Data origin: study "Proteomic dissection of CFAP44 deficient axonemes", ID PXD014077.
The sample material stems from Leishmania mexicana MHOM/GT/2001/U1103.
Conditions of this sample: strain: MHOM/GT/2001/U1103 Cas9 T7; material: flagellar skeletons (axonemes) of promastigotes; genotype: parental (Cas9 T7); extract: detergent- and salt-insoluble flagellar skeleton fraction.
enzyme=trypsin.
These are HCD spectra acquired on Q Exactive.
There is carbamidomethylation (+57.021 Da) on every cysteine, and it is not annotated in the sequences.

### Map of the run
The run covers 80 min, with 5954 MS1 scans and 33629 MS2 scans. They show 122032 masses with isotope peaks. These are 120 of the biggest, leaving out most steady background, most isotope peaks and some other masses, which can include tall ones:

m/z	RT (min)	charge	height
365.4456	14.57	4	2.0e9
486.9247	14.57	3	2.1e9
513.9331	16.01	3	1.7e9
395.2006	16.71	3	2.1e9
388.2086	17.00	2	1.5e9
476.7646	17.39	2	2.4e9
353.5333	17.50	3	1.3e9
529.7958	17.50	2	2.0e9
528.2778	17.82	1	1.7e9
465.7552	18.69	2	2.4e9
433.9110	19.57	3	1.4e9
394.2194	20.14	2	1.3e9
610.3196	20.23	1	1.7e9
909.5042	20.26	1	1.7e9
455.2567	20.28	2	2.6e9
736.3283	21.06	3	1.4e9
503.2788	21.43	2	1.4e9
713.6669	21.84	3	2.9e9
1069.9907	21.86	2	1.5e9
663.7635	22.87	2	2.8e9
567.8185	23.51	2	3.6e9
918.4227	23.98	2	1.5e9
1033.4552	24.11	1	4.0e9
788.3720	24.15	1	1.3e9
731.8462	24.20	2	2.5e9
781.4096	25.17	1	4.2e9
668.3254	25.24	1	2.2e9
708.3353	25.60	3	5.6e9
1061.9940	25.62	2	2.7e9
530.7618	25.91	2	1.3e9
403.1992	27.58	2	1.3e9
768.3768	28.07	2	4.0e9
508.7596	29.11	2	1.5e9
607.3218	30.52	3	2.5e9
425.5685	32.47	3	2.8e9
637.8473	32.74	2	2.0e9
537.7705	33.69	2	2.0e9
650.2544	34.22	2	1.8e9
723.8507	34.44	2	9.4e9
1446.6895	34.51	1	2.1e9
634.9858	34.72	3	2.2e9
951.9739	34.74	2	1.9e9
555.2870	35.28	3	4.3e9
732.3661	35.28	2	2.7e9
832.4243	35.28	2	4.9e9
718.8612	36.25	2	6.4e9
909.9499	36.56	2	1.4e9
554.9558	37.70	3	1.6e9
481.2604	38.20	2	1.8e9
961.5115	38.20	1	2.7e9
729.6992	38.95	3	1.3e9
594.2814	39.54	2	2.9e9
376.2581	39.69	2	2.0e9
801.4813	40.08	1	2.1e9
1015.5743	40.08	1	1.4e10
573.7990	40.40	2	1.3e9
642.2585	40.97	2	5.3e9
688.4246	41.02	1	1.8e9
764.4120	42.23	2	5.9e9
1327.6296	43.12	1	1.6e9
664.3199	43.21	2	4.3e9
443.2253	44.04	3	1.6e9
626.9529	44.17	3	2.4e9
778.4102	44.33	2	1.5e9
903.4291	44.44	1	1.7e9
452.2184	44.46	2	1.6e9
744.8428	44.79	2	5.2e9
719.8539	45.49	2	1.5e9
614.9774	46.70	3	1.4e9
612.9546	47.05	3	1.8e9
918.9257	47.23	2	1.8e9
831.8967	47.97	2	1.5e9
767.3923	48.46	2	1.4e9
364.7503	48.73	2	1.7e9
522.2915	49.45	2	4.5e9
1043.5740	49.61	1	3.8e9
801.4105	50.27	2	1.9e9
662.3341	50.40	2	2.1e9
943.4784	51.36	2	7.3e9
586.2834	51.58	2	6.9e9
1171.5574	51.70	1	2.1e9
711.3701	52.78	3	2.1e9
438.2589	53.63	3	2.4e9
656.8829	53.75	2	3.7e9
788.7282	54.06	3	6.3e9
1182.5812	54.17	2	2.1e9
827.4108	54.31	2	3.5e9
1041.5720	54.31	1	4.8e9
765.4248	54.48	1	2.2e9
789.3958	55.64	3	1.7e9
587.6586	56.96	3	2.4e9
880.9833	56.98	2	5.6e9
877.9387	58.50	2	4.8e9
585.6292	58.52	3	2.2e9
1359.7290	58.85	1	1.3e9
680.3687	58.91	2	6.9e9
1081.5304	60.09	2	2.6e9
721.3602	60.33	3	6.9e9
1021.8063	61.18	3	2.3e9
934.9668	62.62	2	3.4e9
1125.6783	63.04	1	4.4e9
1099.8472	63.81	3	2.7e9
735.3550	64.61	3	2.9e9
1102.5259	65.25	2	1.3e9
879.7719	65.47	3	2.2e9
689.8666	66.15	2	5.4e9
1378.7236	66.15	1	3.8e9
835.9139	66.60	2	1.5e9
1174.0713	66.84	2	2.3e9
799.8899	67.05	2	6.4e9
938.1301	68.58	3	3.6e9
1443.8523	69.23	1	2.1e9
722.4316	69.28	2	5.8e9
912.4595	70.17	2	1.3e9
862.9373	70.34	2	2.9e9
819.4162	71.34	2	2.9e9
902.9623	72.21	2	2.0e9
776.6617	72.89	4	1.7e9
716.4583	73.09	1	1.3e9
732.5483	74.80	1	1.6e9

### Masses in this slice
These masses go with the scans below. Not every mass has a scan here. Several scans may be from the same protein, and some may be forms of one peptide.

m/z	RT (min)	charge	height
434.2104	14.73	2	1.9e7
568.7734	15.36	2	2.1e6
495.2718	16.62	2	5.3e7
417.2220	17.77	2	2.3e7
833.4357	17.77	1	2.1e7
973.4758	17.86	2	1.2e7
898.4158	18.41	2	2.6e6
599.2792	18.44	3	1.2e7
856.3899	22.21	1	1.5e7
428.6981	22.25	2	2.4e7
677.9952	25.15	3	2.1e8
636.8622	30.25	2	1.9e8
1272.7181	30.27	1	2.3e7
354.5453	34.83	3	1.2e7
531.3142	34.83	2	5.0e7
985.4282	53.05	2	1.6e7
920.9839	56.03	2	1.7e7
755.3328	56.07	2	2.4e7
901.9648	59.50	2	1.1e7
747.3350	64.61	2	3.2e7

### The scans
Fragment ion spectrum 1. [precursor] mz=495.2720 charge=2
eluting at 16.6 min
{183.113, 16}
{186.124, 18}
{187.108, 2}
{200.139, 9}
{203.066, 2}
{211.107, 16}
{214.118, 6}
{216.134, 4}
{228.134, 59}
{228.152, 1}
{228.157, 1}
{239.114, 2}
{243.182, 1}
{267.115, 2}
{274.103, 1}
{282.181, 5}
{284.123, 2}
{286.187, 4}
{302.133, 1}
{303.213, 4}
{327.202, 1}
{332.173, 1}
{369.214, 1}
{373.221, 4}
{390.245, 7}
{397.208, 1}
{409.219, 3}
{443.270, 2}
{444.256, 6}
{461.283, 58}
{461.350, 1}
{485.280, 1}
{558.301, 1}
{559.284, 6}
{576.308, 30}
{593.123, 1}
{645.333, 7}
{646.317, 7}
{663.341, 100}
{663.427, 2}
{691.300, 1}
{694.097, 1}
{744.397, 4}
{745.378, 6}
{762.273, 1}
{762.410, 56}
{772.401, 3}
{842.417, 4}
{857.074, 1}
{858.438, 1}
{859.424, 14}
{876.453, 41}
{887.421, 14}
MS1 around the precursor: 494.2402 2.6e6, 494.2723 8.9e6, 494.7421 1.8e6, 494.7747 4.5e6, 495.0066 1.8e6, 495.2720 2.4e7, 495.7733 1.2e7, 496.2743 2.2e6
Interpretation: INVSDASKR [99%]
From: Ribosomal protein L27 (LMXM_31_2690, E9B348)
Interpreted peaks:
186.124  int. NV-CO
187.108  int. VS
200.139  a2
203.066  int. SD
211.107  b2-NH3
214.118  int. NV
216.134  int. SK
228.134  b2
274.103  int. SDA
284.123  int. VSD-H2O
286.187  y2-NH3
302.133  int. VSD
303.213  y2
327.202  b3
332.173  y6++
373.221  y3-NH3
390.245  y3
397.208  b4-NH3
443.270  y4-H2O
444.256  y4-NH3
461.283  y4
558.301  y5-H2O
559.284  y5-NH3
576.308  y5
645.333  y6-H2O
646.317  y6-NH3
663.341  y6
744.397  y7-H2O
745.378  y7-NH3
762.410  y7
858.438  y8-H2O
859.424  y8-NH3
876.453  y8

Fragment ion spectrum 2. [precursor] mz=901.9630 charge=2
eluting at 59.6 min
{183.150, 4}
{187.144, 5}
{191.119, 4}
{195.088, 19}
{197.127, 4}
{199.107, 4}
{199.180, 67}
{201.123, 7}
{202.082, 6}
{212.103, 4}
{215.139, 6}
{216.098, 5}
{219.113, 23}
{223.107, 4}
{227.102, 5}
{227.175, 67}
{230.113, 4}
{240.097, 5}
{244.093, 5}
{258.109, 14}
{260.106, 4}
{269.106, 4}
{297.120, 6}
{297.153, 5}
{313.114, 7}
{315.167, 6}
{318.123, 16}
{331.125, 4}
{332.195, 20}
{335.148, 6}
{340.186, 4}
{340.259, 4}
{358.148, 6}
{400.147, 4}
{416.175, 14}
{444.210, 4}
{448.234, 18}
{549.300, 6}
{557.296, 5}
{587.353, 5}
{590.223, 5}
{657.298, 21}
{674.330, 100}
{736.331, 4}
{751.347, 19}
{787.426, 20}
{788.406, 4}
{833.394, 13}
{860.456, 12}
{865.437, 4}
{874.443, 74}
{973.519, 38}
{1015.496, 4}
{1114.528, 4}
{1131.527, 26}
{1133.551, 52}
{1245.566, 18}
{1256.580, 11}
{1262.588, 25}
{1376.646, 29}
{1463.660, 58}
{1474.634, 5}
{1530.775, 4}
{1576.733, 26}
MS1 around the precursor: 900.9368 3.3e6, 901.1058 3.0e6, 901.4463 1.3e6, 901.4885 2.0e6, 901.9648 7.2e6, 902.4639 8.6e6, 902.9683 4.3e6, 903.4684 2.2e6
Interpretation: IIISNECVSLPELCR [99%]
From: NAD-dependent epimerase/dehydratase domain-containing protein (LMXM_33_3190, E9B5A8)
Interpreted peaks:
199.107  int. PE-CO
199.180  a2
201.123  int. IS
202.082  int. SN
216.098  int. NE-CO
227.102  int. PE
227.175  b2
244.093  int. NE
260.106  int. CV
297.153  int. ISN-H2O
313.114  int. SNE-H2O
315.167  int. ISN
318.123  y2-NH3
331.125  int. SNE
335.148  y2
340.186  int. LPE
340.259  b3
444.210  int. ISNE
448.234  y3
657.298  y5-NH3
674.330  y5
787.426  y6
874.443  y7
973.519  y8
1133.551  y9
1245.566  y10-NH3
1262.588  y10
1376.646  y11
1463.660  y12
1576.733  y13

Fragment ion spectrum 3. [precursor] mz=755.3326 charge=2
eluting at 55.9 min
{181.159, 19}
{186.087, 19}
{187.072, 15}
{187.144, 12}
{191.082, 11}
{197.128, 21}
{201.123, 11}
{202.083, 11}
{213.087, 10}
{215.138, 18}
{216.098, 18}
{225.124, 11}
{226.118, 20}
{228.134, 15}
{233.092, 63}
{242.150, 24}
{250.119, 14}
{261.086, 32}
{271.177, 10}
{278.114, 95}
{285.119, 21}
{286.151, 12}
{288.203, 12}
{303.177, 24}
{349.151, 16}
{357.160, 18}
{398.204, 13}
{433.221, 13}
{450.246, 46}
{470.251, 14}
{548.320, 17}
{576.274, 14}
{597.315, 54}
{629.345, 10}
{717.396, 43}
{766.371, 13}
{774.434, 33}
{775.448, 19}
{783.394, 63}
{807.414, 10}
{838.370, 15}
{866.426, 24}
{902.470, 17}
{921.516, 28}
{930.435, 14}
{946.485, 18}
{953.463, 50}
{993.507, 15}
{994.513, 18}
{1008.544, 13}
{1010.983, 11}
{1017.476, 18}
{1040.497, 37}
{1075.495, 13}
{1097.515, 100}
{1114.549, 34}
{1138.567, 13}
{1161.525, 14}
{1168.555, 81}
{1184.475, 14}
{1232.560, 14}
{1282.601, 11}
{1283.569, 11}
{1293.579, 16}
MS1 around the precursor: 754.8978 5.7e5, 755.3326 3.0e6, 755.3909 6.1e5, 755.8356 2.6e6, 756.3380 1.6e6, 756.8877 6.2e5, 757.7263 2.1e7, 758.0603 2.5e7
Interpretation: YNAGSSM(+15.99)WFFQR [99%]
From: Ribosomal protein L27 (LMXM_31_2690, E9B348)
Interpreted peaks:
216.098  int. AGS
250.119  a2
261.086  b2-NH3
278.114  b2
286.151  y2-NH3
303.177  y2
349.151  b3
433.221  y3-NH3
450.246  y3
597.315  y4
766.371  y5-NH3
783.394  y5
866.426  y6-CH4SO
930.435  y6
953.463  y7-CH4SO
1017.476  y7
1040.497  y8-CH4SO
1097.515  y9-CH4SO
1161.525  y9
1168.555  y10-CH4SO
1232.560  y10
1282.601  y11-CH4SO

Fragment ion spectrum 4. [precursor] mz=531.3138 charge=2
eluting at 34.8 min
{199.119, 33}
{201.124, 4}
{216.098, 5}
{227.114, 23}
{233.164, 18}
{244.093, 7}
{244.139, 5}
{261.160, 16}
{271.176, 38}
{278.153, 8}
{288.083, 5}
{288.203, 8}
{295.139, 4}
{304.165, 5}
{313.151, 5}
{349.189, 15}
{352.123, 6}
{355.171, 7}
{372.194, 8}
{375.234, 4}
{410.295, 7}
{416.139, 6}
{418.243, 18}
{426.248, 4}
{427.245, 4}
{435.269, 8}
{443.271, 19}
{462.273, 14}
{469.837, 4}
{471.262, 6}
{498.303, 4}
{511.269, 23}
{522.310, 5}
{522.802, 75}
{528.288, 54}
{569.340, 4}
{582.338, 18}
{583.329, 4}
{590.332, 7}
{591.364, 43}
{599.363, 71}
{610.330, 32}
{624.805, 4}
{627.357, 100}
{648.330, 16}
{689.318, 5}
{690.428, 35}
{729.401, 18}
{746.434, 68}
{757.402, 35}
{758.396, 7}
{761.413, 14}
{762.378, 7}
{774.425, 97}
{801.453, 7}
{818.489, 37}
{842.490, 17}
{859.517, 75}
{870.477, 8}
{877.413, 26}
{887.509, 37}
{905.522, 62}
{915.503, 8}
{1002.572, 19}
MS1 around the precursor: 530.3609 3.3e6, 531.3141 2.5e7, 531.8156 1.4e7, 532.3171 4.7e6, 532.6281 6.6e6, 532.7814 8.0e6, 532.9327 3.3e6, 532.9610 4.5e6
Interpretation: RSQVGVFLR [99%]
From: Ribosomal protein L27 (LMXM_31_2690, E9B348)
Interpreted peaks:
216.098  int. SQ
227.114  b2-NH3
233.164  int. FL-CO
244.139  b2
261.160  int. FL
271.176  y2-NH3
288.203  y2
304.165  int. GVF
355.171  b3-NH3
372.194  b3
418.243  y3-NH3
435.269  y3
443.271  a4
471.262  b4
522.310  precursor-H2O++
522.802  precursor-NH3++
528.288  b5
591.364  y5
599.363  a6
610.330  b6-NH3
627.357  b6
690.428  y6
746.434  a7
757.402  b7-NH3
774.425  b7
801.453  y7-NH3
818.489  y7
859.517  a8
870.477  b8-NH3
887.509  b8
905.522  y8

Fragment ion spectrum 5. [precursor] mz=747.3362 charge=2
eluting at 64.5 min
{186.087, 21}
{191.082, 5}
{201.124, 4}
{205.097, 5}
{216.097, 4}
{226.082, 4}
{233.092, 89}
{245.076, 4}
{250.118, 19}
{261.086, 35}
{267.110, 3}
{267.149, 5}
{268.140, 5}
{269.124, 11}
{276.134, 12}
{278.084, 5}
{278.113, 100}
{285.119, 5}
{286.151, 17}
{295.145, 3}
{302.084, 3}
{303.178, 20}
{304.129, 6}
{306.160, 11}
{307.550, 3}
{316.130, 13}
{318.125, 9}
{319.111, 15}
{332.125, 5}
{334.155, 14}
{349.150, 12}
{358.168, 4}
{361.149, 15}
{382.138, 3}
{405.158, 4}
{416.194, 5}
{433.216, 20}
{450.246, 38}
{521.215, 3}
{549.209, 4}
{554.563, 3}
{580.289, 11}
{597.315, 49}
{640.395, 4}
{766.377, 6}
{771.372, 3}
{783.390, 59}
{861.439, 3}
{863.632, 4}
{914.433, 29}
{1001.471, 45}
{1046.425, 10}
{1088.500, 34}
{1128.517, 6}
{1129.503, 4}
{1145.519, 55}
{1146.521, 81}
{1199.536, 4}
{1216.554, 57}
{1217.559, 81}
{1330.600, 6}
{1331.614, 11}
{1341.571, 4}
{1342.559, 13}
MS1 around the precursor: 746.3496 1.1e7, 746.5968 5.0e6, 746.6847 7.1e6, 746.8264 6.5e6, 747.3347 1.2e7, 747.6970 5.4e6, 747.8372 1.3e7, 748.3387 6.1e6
Against scan 3, this peptide measures about 15.99 Da lighter. Shared peaks include scan 3's b2, b3, y2, y3, y4 and y5. Shifted by that mass: scan 3's y6 to 914.433, y7 to 1001.471, y9 to 1145.519, y10 to 1216.554.
Interpretation: YNAGSSMWFFQR [99%]
From: Ribosomal protein L27 (LMXM_31_2690, E9B348)
Interpreted peaks:
186.087  int. NA
216.097  int. AGS
250.118  a2
261.086  b2-NH3
267.149  int. FF-CO
276.134  int. FQ
278.113  b2
286.151  y2-NH3
295.145  int. FF
303.178  y2
306.160  int. WF-CO
318.125  int. MW
332.125  b3-NH3
334.155  int. WF
349.150  b3
405.158  int. SMW
433.216  y3-NH3
450.246  y3
580.289  y4-NH3
597.315  y4
783.390  y5
914.433  y6
1001.471  y7
1088.500  y8
1145.519  y9
1199.536  y10-NH3
1216.554  y10
1217.559  y10 isotope
1330.600  y11

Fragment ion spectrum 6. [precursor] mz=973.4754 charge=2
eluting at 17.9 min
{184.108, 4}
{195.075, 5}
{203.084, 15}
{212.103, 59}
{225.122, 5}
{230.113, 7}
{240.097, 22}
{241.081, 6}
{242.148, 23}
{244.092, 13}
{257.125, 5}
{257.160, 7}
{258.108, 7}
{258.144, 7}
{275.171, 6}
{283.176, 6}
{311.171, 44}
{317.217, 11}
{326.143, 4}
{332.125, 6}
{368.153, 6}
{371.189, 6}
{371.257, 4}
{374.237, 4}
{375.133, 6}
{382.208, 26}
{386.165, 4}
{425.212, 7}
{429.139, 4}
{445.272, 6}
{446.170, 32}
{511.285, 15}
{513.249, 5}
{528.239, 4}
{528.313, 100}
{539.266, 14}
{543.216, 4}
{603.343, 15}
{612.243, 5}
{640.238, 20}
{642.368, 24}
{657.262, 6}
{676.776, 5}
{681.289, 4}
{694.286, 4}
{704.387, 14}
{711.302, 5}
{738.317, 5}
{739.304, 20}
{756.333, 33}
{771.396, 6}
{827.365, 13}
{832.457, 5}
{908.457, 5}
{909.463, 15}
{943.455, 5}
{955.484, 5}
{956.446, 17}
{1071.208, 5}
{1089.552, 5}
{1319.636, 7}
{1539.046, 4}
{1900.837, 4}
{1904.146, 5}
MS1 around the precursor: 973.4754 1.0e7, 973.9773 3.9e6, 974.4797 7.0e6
Interpretation: IQEQQTEEQQTGTAVQK [99%]
From: Uncharacterized protein (LMXM_16_0660, E9AQM5)
Interpreted peaks:
212.103  int. GTA-H2O
225.122  b2-NH3
230.113  int. GTA
242.148  b2
257.160  y2-H2O
258.144  y2-NH3
275.171  y2
368.153  int. QEQ-H2O
371.189  b3
374.237  y3
386.165  int. QEQ
445.272  y4
528.313  y5-H2O
603.343  y6
704.387  y7
832.457  y8
1089.552  y10
1319.636  y12

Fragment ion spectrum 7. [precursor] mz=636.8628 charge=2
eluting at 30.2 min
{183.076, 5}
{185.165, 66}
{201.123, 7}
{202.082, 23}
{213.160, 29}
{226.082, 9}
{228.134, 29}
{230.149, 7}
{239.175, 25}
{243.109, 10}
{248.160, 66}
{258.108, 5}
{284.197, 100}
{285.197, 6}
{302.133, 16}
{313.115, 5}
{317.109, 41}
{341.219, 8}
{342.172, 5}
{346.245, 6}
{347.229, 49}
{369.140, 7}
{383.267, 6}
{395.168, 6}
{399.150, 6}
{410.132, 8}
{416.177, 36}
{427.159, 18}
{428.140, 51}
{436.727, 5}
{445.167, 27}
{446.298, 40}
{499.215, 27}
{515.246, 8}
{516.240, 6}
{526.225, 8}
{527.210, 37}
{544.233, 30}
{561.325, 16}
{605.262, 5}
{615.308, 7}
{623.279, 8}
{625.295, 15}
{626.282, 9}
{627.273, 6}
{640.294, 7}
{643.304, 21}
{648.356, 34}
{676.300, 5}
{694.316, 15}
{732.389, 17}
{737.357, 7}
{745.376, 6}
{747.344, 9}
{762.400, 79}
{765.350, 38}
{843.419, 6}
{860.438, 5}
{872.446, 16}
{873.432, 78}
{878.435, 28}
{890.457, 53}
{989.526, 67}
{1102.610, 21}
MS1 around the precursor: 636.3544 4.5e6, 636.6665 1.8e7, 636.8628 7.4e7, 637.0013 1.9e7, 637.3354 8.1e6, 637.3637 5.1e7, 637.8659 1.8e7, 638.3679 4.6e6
Interpretation: AVIVQNSDVVTK [99%]
From: Ribosomal protein L27 (LMXM_31_2690, E9B348)
Interpreted peaks:
185.165  int. VI-CO
201.123  int. VT
202.082  int. NS
213.160  int. VI
228.134  int. VQ
230.149  y2-H2O
243.109  int. QN
248.160  y2
284.197  b3
302.133  int. SDV
317.109  int. NSD
341.219  int. IVQ
347.229  y3
383.267  b4
416.177  int. NSDV
436.727  y8-H2O++
445.167  int. QNSD
446.298  y4
561.325  y5
648.356  y6
745.376  y7-NH3
762.400  y7
872.446  y8-H2O
873.432  y8-NH3
890.457  y8
989.526  y9
1102.610  y10
Likely also present: EAVAHDAAIVAQGEAEAKK [z=3] - y3 346.245, b6 623.279, b7 694.316, y7 732.389, b8 765.350, b9 878.435

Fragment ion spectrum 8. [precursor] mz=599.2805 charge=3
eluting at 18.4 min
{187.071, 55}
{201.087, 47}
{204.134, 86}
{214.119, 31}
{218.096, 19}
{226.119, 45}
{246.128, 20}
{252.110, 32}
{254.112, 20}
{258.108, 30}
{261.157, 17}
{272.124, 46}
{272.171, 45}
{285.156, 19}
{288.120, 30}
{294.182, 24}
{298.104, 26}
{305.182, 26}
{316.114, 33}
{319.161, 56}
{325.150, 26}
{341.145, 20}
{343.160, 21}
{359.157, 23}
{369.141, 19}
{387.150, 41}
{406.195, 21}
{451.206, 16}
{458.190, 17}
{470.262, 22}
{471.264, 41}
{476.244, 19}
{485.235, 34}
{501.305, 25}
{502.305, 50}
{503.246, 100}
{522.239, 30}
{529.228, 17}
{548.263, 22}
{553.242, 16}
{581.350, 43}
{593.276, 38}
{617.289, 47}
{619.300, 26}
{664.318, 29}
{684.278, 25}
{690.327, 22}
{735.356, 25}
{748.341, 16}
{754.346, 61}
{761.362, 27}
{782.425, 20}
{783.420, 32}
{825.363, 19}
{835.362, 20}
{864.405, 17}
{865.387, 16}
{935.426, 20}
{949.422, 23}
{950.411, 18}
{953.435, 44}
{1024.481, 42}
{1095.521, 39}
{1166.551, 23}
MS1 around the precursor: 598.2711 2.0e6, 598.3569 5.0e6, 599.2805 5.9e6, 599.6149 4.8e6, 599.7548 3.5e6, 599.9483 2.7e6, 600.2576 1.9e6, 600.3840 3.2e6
Interpretation: ATADAEAAAAAQHNPSN(+0.98)GK [98%]
From: NAD-dependent epimerase/dehydratase domain-containing protein (LMXM_33_3190, E9B5A8)
Interpreted peaks:
187.071  int. AD
201.087  int. AE
204.134  y2
214.119  int. AAA
226.119  b3-H2O
252.110  int. HN
254.112  int. AEA-H2O
258.108  int. ADA
272.124  int. AEA
285.156  int. AAAA
288.120  int. TAD
298.104  int. DAE-H2O
316.114  int. DAE
319.161  y3
341.145  b4-H2O
343.160  int. AEAA
359.157  b4
387.150  int. ADAE
406.195  y4
451.206  int. AQHN
485.235  y5-H2O
503.246  y5
548.263  y11++
593.276  precursor-H2O+++
617.289  y6
619.300  y13++
754.346  y7
825.363  b18++
864.405  y8-H2O
865.387  y8-NH3
935.426  y9-H2O
953.435  y9
1024.481  y10
1095.521  y11
1166.551  y12

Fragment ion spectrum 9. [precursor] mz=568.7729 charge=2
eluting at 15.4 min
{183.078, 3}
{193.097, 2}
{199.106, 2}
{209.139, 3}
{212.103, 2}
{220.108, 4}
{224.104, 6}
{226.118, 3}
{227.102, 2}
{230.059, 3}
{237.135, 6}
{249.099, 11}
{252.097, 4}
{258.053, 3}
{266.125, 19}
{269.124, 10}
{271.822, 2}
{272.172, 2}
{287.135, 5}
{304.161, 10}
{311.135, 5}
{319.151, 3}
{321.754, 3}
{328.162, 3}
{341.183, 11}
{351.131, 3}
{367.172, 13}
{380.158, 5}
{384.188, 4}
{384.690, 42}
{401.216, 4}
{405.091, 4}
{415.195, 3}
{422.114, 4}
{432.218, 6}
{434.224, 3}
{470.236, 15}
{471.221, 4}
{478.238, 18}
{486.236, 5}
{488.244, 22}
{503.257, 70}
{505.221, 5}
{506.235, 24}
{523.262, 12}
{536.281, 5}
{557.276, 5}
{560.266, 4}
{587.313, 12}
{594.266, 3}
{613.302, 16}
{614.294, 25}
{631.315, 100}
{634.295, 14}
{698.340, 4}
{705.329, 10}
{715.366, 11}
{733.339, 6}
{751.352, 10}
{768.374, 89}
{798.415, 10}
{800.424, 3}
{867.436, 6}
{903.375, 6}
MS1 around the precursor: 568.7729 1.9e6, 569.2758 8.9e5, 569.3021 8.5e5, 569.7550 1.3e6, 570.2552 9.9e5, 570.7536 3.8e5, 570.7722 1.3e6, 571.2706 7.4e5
Interpretation: (-17.03)-QSAVHQAQER [90%]
From: Uncharacterized protein (LMXM_16_0660, E9AQM5)
Interpreted peaks:
209.139  int. VH-CO
237.135  int. VH
252.097  b3-H2O
266.125  int. HQ
287.135  y2-NH3
304.161  y2
328.162  int. QAQ
384.690  y6++
415.195  y3-NH3
432.218  y3
434.224  y7++
478.238  a5
503.257  y4
506.235  b5
560.266  precursor-NH3++
613.302  y5-H2O
614.294  y5-NH3
631.315  y5
634.295  b6
705.329  b7
751.352  y6-NH3
768.374  y6
867.436  y7

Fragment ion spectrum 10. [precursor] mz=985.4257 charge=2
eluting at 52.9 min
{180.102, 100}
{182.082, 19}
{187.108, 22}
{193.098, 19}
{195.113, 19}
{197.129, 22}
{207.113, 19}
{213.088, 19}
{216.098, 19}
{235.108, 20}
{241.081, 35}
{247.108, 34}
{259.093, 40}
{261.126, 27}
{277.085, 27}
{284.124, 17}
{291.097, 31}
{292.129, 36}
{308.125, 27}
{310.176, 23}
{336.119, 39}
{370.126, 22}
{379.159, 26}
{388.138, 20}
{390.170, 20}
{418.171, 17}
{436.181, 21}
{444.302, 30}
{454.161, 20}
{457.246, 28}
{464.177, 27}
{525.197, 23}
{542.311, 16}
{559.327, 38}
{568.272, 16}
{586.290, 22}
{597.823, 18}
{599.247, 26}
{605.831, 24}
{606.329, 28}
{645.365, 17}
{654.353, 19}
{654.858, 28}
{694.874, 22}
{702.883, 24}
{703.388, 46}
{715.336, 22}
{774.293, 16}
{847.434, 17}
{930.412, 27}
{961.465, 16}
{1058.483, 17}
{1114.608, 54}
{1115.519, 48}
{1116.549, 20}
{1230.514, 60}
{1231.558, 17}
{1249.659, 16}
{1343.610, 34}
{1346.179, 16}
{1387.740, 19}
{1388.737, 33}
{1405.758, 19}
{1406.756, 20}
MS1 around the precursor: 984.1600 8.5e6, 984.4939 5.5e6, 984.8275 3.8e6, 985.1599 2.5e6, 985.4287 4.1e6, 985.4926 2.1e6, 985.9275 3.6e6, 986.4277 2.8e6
Interpretation: no confident match

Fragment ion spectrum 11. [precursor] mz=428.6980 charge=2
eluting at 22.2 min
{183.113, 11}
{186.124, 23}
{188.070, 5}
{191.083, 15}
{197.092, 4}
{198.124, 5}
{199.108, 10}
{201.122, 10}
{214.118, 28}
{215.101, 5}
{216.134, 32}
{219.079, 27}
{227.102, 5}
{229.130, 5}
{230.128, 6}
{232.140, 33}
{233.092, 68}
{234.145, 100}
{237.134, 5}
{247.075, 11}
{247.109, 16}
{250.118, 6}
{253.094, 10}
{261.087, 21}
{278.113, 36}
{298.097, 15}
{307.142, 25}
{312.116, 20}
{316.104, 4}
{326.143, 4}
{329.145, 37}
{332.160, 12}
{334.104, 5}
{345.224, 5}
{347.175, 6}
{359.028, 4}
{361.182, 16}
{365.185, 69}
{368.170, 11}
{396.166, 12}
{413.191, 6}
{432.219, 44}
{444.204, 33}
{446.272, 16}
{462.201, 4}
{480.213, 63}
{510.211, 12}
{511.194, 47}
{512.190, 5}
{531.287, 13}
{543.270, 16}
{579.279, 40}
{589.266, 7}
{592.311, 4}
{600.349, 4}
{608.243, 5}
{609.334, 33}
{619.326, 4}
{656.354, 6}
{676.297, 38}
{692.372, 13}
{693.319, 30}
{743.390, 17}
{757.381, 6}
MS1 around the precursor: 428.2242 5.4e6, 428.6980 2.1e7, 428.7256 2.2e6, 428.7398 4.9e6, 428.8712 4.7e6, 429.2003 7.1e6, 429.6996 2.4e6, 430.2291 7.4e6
Interpretation: YNVDMSK [99%]
From: Ribosomal protein L27 (LMXM_31_2690, E9B348)
Interpreted peaks:
216.134  y2-H2O
234.145  y2
250.118  a2
261.087  b2-NH3
278.113  b2
329.145  int. NVD
334.104  int. DMS
347.175  y3-H2O
365.185  y3
462.201  y4-H2O
480.213  y4
579.279  y5
676.297  y6-NH3
693.319  y6

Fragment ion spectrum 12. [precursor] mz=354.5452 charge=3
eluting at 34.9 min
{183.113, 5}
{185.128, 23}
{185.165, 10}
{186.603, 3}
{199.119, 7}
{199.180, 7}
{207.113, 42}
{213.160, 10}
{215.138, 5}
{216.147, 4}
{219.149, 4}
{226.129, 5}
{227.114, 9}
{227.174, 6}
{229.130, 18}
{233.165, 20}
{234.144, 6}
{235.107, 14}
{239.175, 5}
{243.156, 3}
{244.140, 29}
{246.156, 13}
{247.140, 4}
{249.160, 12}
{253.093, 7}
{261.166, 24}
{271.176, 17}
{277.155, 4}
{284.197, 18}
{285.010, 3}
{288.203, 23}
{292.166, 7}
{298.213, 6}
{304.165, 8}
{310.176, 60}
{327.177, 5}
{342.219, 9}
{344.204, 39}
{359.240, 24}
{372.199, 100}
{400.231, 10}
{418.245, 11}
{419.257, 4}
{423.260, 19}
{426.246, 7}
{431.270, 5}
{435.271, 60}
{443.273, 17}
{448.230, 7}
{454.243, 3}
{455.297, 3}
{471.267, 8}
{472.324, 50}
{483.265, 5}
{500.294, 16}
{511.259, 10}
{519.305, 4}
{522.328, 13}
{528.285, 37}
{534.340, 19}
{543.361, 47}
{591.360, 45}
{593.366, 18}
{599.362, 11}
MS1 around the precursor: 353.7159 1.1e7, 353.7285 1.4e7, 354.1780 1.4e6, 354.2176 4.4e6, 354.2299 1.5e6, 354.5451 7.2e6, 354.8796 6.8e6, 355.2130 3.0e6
The same neutral mass as scan 4, at another charge and at about the same time. The peaks in common include that scan's b2, b3, b4, b5, y2, y3 and y5.
Interpretation: RSQVGVFLR [99%]
From: Ribosomal protein L27 (LMXM_31_2690, E9B348)
Interpreted peaks:
186.603  b3++
216.147  a2
226.129  b2-H2O
227.114  b2-NH3
244.140  b2
271.176  y2-NH3
288.203  y2
304.165  int. GVF
344.204  a3
372.199  b3
418.245  y3-NH3
435.271  y3
443.273  a4
454.243  b4-NH3
471.267  b4
500.294  a5
511.259  b5-NH3
528.285  b5
534.340  y4
591.360  y5

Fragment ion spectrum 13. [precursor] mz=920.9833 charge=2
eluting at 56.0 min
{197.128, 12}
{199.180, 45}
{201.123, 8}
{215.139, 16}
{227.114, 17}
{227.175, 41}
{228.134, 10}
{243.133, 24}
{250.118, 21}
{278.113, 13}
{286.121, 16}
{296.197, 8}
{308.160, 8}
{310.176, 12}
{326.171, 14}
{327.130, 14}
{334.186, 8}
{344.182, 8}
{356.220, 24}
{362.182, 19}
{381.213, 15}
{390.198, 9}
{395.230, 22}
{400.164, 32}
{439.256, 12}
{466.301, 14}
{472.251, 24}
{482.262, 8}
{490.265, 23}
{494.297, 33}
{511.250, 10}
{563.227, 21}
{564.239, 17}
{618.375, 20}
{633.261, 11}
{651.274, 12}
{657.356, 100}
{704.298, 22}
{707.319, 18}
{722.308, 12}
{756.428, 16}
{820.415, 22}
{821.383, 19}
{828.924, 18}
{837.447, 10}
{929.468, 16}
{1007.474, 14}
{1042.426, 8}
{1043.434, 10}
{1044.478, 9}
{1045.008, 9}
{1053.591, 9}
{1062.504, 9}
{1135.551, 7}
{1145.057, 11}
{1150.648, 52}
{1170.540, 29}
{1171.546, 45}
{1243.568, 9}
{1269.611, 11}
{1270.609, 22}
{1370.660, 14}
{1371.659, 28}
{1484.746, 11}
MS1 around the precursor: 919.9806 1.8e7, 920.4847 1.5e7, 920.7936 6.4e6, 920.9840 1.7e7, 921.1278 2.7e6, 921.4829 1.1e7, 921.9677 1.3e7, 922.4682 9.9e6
Interpretation: AIPPSSILNQISTENEK [90%]
From: NAD-dependent epimerase/dehydratase domain-containing protein (LMXM_33_3190, E9B5A8)
Interpreted peaks:
390.198  y3
707.319  y6
828.924  y15++
1062.504  y9

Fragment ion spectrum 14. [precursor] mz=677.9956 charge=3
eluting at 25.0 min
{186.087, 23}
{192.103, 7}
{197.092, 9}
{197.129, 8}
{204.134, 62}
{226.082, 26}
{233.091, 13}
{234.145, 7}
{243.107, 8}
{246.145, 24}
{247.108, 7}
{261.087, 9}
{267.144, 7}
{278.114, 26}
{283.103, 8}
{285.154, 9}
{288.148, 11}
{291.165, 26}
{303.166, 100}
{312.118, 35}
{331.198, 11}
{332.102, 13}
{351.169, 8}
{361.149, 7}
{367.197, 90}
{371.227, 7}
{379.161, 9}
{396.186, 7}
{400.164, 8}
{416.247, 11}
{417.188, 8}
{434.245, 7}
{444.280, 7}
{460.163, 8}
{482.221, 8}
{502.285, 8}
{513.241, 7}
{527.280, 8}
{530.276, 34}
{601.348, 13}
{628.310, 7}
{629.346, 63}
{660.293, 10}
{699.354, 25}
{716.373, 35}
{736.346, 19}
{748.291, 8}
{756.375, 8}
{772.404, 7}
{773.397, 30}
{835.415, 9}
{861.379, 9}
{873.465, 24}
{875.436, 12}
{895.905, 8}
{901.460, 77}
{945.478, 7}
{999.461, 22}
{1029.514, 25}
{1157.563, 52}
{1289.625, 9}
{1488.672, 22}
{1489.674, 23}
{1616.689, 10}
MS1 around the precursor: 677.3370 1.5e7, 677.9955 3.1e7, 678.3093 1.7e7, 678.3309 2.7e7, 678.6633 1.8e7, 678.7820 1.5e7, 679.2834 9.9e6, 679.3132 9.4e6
Interpretation: unidentified

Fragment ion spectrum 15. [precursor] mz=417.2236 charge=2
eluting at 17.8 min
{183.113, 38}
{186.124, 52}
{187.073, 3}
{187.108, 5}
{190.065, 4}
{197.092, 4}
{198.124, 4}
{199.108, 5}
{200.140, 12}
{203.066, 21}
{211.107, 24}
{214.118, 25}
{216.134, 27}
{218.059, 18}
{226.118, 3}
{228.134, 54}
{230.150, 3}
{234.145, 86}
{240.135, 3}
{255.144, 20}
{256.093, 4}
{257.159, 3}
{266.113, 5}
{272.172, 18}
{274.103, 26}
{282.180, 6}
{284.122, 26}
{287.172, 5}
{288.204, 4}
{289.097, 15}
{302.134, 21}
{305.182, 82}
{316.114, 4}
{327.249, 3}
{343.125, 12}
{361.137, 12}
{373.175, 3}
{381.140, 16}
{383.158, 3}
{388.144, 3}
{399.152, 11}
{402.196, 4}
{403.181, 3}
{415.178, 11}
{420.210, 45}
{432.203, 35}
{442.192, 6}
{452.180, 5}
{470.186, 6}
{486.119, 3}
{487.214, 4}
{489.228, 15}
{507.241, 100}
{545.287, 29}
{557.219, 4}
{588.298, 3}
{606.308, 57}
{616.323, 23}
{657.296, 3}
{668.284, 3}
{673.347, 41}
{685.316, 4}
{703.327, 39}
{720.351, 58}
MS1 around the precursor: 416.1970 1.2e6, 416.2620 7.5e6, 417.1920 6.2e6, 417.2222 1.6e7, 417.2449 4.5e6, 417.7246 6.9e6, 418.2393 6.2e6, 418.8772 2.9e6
Against scan 1, the neutral mass is about 156.10 Da lighter. Shared peaks include that scan's b2. Shifted by that mass: scan 1's y3 to 234.145 (y2 here), y4 to 305.182 (y3 here), y5 to 420.210 (y4 here), y6 to 507.241 (y5 here), y7 to 606.308 (y6 here).
Interpretation: INVSDASK [99%]
From: Ribosomal protein L27 (LMXM_31_2690, E9B348)
Interpreted peaks:
186.124  int. NV-CO
187.073  int. DA
187.108  int. VS
200.140  a2
203.066  int. SD
211.107  b2-NH3
214.118  int. NV
216.134  y2-H2O
228.134  b2
234.145  y2
256.093  int. SDA-H2O
274.103  int. SDA
284.122  int. VSD-H2O
287.172  y3-H2O
302.134  int. VSD
305.182  y3
361.137  int. SDAS
402.196  y4-H2O
403.181  y4-NH3
420.210  y4
489.228  y5-H2O
507.241  y5
588.298  y6-H2O
606.308  y6
703.327  y7-NH3
720.351  y7

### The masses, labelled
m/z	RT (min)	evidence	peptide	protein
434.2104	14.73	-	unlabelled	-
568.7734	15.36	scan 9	(-17.03)-QSAVHQAQER	Uncharacterized protein (E9AQM5)
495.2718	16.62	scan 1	INVSDASKR	Ribosomal protein L27 (E9B348)
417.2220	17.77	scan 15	INVSDASK	Ribosomal protein L27 (E9B348)
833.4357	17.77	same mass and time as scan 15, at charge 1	INVSDASK	Ribosomal protein L27 (E9B348)
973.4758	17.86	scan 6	IQEQQTEEQQTGTAVQK	Uncharacterized protein (E9AQM5)
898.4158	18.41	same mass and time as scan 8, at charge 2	ATADAEAAAAAQHNPSN(+0.98)GK	NAD-dependent epimerase/dehydratase domain-containing protein (E9B5A8)
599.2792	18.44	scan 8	ATADAEAAAAAQHNPSN(+0.98)GK	NAD-dependent epimerase/dehydratase domain-containing protein (E9B5A8)
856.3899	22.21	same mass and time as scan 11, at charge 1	YNVDMSK	Ribosomal protein L27 (E9B348)
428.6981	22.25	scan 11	YNVDMSK	Ribosomal protein L27 (E9B348)
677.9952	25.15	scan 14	unlabelled	-
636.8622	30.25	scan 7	AVIVQNSDVVTK	Ribosomal protein L27 (E9B348)
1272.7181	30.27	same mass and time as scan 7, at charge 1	AVIVQNSDVVTK	Ribosomal protein L27 (E9B348)
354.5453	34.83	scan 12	RSQVGVFLR	Ribosomal protein L27 (E9B348)
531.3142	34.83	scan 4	RSQVGVFLR	Ribosomal protein L27 (E9B348)
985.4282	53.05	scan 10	unlabelled	-
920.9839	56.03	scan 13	AIPPSSILNQISTENEK	NAD-dependent epimerase/dehydratase domain-containing protein (E9B5A8)
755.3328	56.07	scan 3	YNAGSSM(+15.99)WFFQR	Ribosomal protein L27 (E9B348)
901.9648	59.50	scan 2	IIISNECVSLPELCR	NAD-dependent epimerase/dehydratase domain-containing protein (E9B5A8)
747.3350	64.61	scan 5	YNAGSSMWFFQR	Ribosomal protein L27 (E9B348)

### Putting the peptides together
- Scans 1, 3, 4, 5, 7, 11, 12 and 15: 6 peptides of Ribosomal protein L27 (LMXM_31_2690, E9B348). These scans cover residues 23-34, 65-73, 85-91, 97-105 and 120-131 of its 134 residues.
- Scans 2, 8 and 13: 3 peptides of NAD-dependent epimerase/dehydratase domain-containing protein (LMXM_33_3190, E9B5A8). These scans cover residues 88-104, 359-373 and 454-472 of its 510 residues.
- Scans 6 and 9: 2 peptides of Uncharacterized protein (LMXM_16_0660, E9AQM5). These scans cover residues 167-183 and 421-430 of its 566 residues.